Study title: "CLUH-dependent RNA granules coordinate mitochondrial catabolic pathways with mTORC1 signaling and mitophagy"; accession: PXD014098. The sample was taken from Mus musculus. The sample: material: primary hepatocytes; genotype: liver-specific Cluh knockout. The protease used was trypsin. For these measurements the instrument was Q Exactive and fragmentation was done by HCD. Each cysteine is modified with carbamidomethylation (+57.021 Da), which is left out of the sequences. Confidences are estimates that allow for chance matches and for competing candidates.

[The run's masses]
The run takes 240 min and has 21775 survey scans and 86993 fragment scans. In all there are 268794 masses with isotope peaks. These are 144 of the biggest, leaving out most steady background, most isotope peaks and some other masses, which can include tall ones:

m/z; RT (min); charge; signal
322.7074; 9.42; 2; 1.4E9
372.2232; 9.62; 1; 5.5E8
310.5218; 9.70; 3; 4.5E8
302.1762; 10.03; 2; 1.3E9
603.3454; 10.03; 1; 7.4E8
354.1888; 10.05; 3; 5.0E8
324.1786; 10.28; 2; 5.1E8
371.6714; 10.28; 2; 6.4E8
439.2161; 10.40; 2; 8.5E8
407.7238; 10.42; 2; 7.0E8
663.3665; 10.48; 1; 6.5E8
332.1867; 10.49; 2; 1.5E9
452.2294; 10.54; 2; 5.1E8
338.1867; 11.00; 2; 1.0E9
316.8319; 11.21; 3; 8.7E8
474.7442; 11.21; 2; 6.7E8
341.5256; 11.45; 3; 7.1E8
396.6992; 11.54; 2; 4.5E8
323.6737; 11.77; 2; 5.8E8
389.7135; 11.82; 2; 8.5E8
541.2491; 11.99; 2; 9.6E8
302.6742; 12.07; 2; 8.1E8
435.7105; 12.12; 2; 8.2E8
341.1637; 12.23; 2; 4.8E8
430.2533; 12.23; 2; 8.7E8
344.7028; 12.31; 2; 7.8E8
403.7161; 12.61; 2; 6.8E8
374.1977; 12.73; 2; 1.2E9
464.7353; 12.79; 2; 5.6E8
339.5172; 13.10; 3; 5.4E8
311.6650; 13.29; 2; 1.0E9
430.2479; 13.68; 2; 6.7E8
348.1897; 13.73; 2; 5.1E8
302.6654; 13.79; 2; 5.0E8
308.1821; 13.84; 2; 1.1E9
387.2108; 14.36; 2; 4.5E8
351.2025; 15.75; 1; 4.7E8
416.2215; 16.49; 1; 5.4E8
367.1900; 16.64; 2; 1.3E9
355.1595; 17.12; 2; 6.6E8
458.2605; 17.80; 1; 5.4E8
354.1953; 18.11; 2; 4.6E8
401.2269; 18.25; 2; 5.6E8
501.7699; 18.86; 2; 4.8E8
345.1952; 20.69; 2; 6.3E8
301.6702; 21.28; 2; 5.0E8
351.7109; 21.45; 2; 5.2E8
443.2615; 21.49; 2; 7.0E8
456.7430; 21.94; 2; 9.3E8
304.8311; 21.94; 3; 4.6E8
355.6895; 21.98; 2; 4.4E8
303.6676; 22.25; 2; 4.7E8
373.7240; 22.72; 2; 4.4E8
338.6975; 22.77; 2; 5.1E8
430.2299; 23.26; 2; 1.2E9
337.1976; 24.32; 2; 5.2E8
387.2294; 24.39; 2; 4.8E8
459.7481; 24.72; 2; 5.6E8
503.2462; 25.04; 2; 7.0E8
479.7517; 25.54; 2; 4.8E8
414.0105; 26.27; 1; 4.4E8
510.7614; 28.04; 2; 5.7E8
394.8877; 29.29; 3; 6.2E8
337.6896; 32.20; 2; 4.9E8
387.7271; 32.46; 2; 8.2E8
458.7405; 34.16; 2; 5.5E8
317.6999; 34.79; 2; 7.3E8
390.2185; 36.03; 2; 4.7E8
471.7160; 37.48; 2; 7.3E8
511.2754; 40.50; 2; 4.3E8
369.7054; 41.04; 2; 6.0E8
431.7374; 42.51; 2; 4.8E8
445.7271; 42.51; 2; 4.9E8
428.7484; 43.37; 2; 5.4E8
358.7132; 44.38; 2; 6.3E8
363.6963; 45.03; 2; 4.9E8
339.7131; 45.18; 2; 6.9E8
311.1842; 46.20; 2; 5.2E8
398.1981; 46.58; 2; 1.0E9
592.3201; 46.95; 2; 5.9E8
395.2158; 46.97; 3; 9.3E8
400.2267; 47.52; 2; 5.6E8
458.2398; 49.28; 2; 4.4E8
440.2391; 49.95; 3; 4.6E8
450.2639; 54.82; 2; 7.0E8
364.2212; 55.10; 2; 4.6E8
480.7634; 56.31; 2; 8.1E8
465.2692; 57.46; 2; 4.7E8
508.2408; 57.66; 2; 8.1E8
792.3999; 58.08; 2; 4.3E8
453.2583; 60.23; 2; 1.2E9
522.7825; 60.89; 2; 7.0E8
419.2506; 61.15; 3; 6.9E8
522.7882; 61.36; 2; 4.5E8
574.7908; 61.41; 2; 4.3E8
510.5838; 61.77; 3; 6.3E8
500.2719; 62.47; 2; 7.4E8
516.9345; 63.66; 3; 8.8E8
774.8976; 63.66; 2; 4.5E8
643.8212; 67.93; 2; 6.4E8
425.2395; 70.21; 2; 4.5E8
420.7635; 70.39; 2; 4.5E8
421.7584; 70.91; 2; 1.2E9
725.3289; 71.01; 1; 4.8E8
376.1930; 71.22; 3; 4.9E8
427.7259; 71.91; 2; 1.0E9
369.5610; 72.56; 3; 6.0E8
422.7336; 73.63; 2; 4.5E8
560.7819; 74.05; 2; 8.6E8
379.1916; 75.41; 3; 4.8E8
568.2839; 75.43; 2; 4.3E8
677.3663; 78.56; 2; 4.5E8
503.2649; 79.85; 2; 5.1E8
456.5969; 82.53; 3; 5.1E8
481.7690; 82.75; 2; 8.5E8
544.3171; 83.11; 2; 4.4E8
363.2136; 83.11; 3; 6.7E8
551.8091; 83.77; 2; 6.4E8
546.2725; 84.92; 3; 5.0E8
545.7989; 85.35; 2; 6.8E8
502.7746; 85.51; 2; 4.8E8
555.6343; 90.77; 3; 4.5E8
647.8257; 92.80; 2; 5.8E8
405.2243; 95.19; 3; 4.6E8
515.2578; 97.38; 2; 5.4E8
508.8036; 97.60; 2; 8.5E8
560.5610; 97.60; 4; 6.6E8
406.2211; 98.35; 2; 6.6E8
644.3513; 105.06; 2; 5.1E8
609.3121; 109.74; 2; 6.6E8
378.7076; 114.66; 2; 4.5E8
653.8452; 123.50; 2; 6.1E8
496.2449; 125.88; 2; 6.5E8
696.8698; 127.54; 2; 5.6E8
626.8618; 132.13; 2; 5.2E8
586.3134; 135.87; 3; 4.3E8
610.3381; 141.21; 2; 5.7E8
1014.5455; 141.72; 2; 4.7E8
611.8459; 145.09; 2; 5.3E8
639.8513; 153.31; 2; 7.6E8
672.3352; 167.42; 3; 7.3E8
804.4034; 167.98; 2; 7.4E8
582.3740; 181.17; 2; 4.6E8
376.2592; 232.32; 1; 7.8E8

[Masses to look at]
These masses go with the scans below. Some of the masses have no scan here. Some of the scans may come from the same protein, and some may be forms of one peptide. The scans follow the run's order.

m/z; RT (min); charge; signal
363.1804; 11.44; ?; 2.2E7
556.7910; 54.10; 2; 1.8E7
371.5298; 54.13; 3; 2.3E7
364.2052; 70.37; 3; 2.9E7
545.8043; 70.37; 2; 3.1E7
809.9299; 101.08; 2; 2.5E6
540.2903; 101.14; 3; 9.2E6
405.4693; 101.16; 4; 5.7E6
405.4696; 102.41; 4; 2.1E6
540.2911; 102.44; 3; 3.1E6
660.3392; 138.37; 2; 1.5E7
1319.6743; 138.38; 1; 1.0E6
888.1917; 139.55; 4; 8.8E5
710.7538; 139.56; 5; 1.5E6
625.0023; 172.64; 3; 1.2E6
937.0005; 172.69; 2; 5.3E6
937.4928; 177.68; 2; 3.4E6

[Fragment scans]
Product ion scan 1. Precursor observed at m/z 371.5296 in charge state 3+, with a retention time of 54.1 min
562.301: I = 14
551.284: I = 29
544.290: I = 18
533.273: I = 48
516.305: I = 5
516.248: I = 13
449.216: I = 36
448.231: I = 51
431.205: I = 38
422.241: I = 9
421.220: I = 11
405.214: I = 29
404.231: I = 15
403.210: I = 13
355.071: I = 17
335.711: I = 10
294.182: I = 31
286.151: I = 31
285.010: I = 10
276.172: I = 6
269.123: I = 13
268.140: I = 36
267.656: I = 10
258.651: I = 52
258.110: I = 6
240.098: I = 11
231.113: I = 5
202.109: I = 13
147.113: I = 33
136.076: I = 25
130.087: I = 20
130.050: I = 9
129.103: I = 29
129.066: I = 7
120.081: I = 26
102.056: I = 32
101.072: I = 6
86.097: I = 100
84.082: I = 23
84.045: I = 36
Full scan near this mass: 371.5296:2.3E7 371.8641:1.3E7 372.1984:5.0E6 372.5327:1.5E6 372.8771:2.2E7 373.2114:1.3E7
Candidate: ERYIEQFK
Estimated confidence: 0.99
Next best: none close
Ion assignments:
84.045 → imm. E-H2O
84.082 → imm. K-NH3
86.097 → imm. L/I
101.072 → imm. Q
102.056 → a1
120.081 → imm. F
129.103 → y1-H2O
130.087 → y1-NH3
136.076 → imm. Y
147.113 → y1
240.098 → internal EQ-H2O
258.110 → internal EQ
268.140 → b2-H2O
269.123 → b2-NH3
276.172 → y2-H2O
286.151 → b2
294.182 → y2
404.231 → y3-H2O
405.214 → y3-NH3
421.220 → a3
422.241 → y3
431.205 → b3-H2O
449.216 → b3
533.273 → y4-H2O
544.290 → b4-H2O
551.284 → y4
562.301 → b4

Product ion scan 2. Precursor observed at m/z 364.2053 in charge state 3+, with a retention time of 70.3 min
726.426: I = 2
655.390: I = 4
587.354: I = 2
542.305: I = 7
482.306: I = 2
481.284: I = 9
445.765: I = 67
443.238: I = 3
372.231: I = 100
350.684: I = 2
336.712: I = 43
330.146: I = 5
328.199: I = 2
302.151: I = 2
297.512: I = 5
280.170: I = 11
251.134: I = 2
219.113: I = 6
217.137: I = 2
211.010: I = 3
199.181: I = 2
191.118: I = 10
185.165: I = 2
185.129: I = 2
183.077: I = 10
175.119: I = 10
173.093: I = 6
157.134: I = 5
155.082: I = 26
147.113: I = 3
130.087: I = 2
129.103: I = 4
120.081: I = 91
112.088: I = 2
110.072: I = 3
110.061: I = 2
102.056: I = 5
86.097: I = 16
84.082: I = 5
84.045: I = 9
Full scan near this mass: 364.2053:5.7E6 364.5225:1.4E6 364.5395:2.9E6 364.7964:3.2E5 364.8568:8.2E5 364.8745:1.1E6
Candidate: EAFALVRER
Estimated confidence: 0.99
Next best: none close
Ion assignments:
84.045 → imm. E-H2O
86.097 → imm. L/I
102.056 → a1
112.088 → imm. R-NH3
120.081 → imm. F
157.134 → internal AL-CO
173.093 → a2
175.119 → y1
183.077 → b2-H2O
185.129 → internal AL
191.118 → internal AF-CO
219.113 → internal AF
280.170 → y4 2+
297.512 → y7 3+
328.199 → y5-NH3 2+
330.146 → b3-H2O
336.712 → y5 2+
372.231 → y6 2+
443.238 → y3-NH3
445.765 → y7 2+
481.284 → y8 2+
542.305 → y4-NH3
655.390 → y5-NH3
726.426 → y6-NH3

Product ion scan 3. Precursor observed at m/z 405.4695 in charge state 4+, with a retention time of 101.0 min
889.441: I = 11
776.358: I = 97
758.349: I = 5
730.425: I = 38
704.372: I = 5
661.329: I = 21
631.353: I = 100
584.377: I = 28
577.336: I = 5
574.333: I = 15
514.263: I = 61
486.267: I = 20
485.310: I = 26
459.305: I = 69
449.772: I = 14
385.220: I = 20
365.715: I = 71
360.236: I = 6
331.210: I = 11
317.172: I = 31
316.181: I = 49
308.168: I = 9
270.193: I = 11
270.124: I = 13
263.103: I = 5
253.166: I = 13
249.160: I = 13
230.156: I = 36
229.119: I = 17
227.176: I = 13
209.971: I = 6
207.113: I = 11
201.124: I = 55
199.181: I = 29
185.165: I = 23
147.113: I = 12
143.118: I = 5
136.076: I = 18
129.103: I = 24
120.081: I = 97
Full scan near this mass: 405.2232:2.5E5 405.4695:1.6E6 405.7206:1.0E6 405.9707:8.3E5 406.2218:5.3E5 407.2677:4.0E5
Candidate: LRDEFDIVGDVRGK
Estimated confidence: 0.99
Next best: none close
Ion assignments:
120.081 → imm. F
129.103 → y1-H2O
147.113 → y1
201.124 → internal DI-CO
229.119 → internal DI
230.156 → y4 2+
253.166 → b2-NH3
263.103 → internal FD
270.193 → b2
316.181 → y6 2+
360.236 → y3
365.715 → y7 2+
385.220 → b3
459.305 → y4
486.267 → a4
514.263 → b4
574.333 → y5
631.353 → y6
661.329 → b5
730.425 → y7
758.349 → b6-H2O
776.358 → b6
889.441 → b7

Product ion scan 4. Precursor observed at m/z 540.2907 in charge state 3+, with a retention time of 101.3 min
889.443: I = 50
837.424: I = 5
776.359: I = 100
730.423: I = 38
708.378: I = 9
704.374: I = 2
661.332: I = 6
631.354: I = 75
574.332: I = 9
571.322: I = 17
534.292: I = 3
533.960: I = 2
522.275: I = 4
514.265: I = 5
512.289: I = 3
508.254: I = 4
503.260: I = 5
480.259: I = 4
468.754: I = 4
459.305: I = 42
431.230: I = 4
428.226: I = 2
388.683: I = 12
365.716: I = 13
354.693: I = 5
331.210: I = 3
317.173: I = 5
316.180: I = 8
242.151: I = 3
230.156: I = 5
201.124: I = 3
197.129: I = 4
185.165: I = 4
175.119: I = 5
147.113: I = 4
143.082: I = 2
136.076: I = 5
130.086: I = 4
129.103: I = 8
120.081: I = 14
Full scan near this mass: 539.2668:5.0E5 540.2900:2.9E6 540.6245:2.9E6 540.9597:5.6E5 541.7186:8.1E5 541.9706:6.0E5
The same neutral mass as scan 3, at another charge and at about the same time. Shared peaks include that scan's y1, y4, y4 2+, y5, y6, y6 2+, y7 and y7 2+.
Candidate: LRDEFDIVGDVRGK
Estimated confidence: 0.99
Next best: none close
Ion assignments:
120.081 → imm. F
129.103 → y1-H2O
130.086 → y1-NH3
147.113 → y1
230.156 → y4 2+
316.180 → y6 2+
365.716 → y7 2+
388.683 → b6 2+
428.226 → internal GDVR
459.305 → y4
514.265 → b4
534.292 → precursor-H2O 3+
574.332 → y5
631.354 → y6
661.332 → b5
730.423 → y7
776.359 → b6
889.443 → b7

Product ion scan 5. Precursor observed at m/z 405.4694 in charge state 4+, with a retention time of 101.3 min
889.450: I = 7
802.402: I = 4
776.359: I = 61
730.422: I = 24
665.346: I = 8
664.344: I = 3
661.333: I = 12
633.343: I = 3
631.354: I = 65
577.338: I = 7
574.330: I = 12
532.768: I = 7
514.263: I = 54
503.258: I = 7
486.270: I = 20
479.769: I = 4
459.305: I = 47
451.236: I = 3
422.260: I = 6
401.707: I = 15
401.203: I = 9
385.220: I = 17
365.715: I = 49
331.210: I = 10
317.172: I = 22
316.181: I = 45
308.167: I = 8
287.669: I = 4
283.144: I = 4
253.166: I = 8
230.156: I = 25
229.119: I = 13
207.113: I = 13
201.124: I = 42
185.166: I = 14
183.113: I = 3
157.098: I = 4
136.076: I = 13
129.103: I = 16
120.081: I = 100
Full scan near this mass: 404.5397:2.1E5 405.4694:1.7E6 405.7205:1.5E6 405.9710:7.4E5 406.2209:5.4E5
Same precursor as scan 3 and at about the same time. Recurring here: scan 3's b7, y4, y4 2+, y5, y6, y6 2+, y7 and y7 2+.
Candidate: LRDEFDIVGDVRGK
Estimated confidence: 0.99
Next best: none close
Ion assignments:
120.081 → imm. F
129.103 → y1-H2O
157.098 → internal VG
201.124 → internal DI-CO
229.119 → internal DI
230.156 → y4 2+
253.166 → b2-NH3
287.669 → y5 2+
316.181 → y6 2+
365.715 → y7 2+
385.220 → b3
422.260 → y8 2+
459.305 → y4
479.769 → y9 2+
486.270 → a4
514.263 → b4
574.330 → y5
631.354 → y6
661.333 → b5
730.422 → y7
776.359 → b6
889.450 → b7

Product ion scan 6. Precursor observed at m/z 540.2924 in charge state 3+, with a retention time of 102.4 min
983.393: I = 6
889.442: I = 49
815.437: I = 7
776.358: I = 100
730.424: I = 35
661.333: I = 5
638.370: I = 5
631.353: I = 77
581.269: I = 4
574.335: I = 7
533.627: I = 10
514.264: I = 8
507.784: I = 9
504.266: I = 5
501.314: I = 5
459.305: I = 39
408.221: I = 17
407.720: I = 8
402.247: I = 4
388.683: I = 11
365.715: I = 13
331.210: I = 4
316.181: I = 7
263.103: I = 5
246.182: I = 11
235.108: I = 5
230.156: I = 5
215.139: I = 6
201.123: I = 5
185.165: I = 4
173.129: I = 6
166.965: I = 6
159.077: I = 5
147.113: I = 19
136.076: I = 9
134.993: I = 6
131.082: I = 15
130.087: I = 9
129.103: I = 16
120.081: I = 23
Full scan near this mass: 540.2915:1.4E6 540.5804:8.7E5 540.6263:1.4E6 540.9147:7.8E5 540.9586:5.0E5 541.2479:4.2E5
The same precursor as scan 4. Shared peaks include that scan's y1, y4, y4 2+, y5, y6, y6 2+, y7 and y7 2+.
Candidate: LRDEFDIVGDVRGK
Estimated confidence: 0.99
Next best: none close
Ion assignments:
120.081 → imm. F
129.103 → y1-H2O
130.087 → y1-NH3
147.113 → y1
230.156 → y4 2+
235.108 → internal FD-CO
263.103 → internal FD
316.181 → y6 2+
365.715 → y7 2+
388.683 → b6 2+
459.305 → y4
514.264 → b4
574.335 → y5
631.353 → y6
661.333 → b5
730.424 → y7
776.358 → b6
889.442 → b7

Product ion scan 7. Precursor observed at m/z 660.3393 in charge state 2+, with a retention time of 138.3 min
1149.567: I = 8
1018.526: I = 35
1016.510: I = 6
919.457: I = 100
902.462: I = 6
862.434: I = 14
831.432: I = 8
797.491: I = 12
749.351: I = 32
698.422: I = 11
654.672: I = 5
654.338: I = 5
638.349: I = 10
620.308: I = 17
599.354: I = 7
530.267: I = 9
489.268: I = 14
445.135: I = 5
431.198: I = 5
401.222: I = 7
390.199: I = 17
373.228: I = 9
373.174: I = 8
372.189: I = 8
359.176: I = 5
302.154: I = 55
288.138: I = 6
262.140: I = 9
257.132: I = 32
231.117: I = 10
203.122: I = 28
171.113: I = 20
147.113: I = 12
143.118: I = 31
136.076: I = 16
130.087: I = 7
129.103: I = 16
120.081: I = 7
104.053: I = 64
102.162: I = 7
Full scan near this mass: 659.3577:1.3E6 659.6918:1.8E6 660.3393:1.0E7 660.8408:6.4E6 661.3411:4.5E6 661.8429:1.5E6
Candidate: GLMVGIEMVQDK
Estimated confidence: 0.99
Next best: none close
Ion assignments:
104.053 → imm. M
129.103 → y1-H2O
130.087 → y1-NH3
143.118 → a2
147.113 → y1
171.113 → b2
203.122 → internal MV-CO
231.117 → internal MV
262.140 → y2
288.138 → internal MVG
302.154 → b3
359.176 → internal MVQ
372.189 → y3-H2O
373.174 → y3-NH3
373.228 → a4
390.199 → y3
401.222 → b4
431.198 → internal GIEM
489.268 → y4
620.308 → y5
749.351 → y6
862.434 → y7
919.457 → y8
1018.526 → y9
1149.567 → y10
Probably mixed in: TRIIDVVYNASNNELVR, charge 3, m/z 659.36; its peaks: b5 599.354, b6 698.422, b7 797.491, y7 831.432, y9 1016.510

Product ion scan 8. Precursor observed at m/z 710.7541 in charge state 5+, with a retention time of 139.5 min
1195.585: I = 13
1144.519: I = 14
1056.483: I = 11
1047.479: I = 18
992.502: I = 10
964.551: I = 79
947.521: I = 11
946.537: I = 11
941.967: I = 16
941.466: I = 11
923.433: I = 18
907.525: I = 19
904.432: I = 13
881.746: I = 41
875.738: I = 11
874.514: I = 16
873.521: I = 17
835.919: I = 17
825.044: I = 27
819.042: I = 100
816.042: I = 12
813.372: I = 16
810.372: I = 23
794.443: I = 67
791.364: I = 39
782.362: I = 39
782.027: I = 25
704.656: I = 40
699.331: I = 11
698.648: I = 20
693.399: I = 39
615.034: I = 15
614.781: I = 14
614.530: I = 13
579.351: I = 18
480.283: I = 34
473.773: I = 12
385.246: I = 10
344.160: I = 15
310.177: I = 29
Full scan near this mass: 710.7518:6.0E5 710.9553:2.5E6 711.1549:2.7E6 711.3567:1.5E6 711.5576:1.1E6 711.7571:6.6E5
Candidate: AHSNHTDIISFRGAYHGCSPYTLGLTNVGIYK
Estimated confidence: 0.90
Next best: none close
Ion assignments:
310.177 → y2
385.246 → internal TLGL
473.773 → y9-H2O 2+
480.283 → y4
579.351 → y5
693.399 → y6
704.656 → b19 3+
791.364 → b21 3+
794.443 → y7
825.044 → b22 3+
835.919 → b15 2+
881.746 → b24 3+
904.432 → b16 2+
907.525 → y8
946.537 → y9-H2O
947.521 → y9-NH3
964.551 → y9
1047.479 → b19-H2O 2+
1056.483 → b19 2+

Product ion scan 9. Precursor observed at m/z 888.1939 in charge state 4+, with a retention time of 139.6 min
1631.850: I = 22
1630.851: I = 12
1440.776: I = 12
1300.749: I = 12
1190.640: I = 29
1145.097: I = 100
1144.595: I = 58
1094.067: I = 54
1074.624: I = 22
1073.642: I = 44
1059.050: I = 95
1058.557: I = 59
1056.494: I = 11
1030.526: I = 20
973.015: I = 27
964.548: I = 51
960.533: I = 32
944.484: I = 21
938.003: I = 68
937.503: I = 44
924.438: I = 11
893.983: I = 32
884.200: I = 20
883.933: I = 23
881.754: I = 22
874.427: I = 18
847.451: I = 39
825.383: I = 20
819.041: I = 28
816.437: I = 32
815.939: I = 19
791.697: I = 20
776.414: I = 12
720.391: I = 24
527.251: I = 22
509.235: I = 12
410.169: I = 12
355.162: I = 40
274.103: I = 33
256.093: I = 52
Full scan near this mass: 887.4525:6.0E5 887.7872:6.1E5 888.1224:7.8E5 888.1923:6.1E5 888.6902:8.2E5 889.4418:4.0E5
Same neutral mass as scan 8, at another charge and at about the same time. The peaks in common include that scan's b19 2+, b24 3+ and y9.
Candidate: AHSNHTDIISFRGAYHGCSPYTLGLTNVGIYK
Estimated confidence: 0.60
Next best: something unlisted [0.40]
Ion assignments:
881.754 → b24 3+
883.933 → precursor-NH3 4+
924.438 → b17-NH3 2+
964.548 → y9
1056.494 → b19 2+

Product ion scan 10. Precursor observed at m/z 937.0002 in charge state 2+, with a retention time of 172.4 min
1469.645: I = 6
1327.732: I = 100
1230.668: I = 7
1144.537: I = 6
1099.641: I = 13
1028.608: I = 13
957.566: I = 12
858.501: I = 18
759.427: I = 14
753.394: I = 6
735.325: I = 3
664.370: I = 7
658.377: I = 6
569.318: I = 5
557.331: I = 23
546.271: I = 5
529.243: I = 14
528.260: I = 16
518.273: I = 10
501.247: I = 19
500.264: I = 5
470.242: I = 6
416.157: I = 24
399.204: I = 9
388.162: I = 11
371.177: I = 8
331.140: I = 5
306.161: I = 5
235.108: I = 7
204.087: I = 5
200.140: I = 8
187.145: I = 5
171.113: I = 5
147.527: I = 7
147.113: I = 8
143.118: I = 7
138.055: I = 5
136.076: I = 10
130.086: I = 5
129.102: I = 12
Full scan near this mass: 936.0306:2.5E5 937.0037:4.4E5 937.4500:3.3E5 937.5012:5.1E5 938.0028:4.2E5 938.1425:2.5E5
Candidate: GIGNGFPMAAVVTTPEIAK
Estimated confidence: 0.99
Next best: none close
Ion assignments:
129.102 → y1-H2O
130.086 → y1-NH3
143.118 → a2
147.113 → y1
171.113 → b2
200.140 → a3
371.177 → internal PMAA
399.204 → b5
470.242 → internal PMAAV
518.273 → a6
528.260 → b6-H2O
529.243 → b6-NH3
546.271 → b6
557.331 → y5
658.377 → y6
664.370 → y13 2+
759.427 → y7
858.501 → y8
957.566 → y9
1028.608 → y10
1099.641 → y11
1230.668 → y12
1327.732 → y13

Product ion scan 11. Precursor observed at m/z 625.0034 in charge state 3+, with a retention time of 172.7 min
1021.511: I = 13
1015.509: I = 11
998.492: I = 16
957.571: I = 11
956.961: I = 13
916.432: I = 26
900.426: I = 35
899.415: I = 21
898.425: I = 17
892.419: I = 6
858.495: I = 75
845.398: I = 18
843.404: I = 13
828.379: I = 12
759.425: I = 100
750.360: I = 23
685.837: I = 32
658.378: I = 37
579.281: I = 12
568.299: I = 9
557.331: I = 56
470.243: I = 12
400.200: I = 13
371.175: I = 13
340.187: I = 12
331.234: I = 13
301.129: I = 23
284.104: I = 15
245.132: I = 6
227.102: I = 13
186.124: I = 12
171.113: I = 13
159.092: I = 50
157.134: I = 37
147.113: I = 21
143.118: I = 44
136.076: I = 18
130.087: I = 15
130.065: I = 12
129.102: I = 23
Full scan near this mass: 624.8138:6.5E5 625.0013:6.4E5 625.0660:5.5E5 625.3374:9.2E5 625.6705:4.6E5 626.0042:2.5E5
The same neutral mass as scan 10, at another charge and at about the same time. Shared peaks include scan 10's b2, y1, y5, y6, y7, y8 and y9.
Candidate: GIGNGFPMAAVVTTPEIAK
Estimated confidence: 0.99
Next best: none close
Ion assignments:
129.102 → y1-H2O
130.087 → y1-NH3
143.118 → a2
147.113 → y1
171.113 → b2
227.102 → internal PE
331.234 → y3
340.187 → internal PEI
371.175 → internal PMAA
470.243 → internal PMAAV
557.331 → y5
568.299 → y17 3+
658.378 → y6
759.425 → y7
828.379 → b9-NH3
845.398 → b9
858.495 → y8
898.425 → b10-H2O
899.415 → b10-NH3
916.432 → b10
957.571 → y9
1015.509 → b11

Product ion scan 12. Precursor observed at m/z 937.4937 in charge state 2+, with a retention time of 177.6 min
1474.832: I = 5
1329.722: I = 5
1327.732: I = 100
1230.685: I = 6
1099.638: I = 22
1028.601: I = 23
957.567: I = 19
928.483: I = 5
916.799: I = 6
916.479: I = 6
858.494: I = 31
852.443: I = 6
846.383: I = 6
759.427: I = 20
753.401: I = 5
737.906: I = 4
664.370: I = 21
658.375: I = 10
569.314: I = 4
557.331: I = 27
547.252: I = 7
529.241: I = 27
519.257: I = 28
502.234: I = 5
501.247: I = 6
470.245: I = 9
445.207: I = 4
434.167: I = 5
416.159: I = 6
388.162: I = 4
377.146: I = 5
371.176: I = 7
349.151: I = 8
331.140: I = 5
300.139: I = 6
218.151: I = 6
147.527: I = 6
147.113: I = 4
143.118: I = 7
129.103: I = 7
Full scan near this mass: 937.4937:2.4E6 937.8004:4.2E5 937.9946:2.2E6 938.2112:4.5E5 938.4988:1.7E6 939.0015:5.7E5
Relative to scan 11, the neutral mass is about 0.98 Da heavier. Shared peaks include scan 11's y1, y5, y6, y7, y8 and y9. Moved by the same mass: that scan's b9 to 846.383.
Candidate: GIGN(deam)GFPMAAVVTTPEIAK
Estimated confidence: 0.95
Next best: none close
Ion assignments:
129.103 → y1-H2O
143.118 → a2
147.113 → y1
218.151 → y2
300.139 → internal PMA
371.176 → internal PMAA
377.146 → internal GN(deam)GF
470.245 → internal PMAAV
519.257 → a6
529.241 → b6-H2O
547.252 → b6
557.331 → y5
569.314 → internal PMAAVV
658.375 → y6
664.370 → y13 2+
737.906 → y14 2+
759.427 → y7
846.383 → b9
852.443 → y17 2+
858.494 → y8
928.483 → precursor-H2O 2+
957.567 → y9
1028.601 → y10
1099.638 → y11
1230.685 → y12
1327.732 → y13

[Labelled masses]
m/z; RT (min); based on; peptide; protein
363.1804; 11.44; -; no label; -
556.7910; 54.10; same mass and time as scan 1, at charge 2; ERYIEQFK; Agxt2
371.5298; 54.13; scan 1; ERYIEQFK; Agxt2
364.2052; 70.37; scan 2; EAFALVRER; Agxt2
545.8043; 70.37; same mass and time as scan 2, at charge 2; EAFALVRER; Agxt2
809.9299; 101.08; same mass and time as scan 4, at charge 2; LRDEFDIVGDVRGK; Agxt2
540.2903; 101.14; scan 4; LRDEFDIVGDVRGK; Agxt2
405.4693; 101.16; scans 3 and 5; LRDEFDIVGDVRGK; Agxt2
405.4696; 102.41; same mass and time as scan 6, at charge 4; LRDEFDIVGDVRGK; Agxt2
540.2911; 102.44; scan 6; LRDEFDIVGDVRGK; Agxt2
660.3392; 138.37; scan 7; GLMVGIEMVQDK; Agxt2
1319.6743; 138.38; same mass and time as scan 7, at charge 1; GLMVGIEMVQDK; Agxt2
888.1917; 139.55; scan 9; AHSNHTDIISFRGAYHGCSPYTLGLTNVGIYK (uncertain); Agxt2, if the peptide is right
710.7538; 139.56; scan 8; AHSNHTDIISFRGAYHGCSPYTLGLTNVGIYK; Agxt2
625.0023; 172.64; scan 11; GIGNGFPMAAVVTTPEIAK; Agxt2
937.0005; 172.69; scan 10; GIGNGFPMAAVVTTPEIAK; Agxt2
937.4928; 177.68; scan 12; GIGN(deam)GFPMAAVVTTPEIAK; Agxt2

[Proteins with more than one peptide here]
- Scans 1, 2, 3, 4, 5, 6, 7, 8, 10, 11 and 12: 6 peptides of Alanine--glyoxylate aminotransferase 2, mitochondrial (Agxt2, Q3UEG6). These scans cover residues 182-213, 262-269, 304-312, 350-368 and 420-445 of its 513 residues. Scan 9 may belong here too.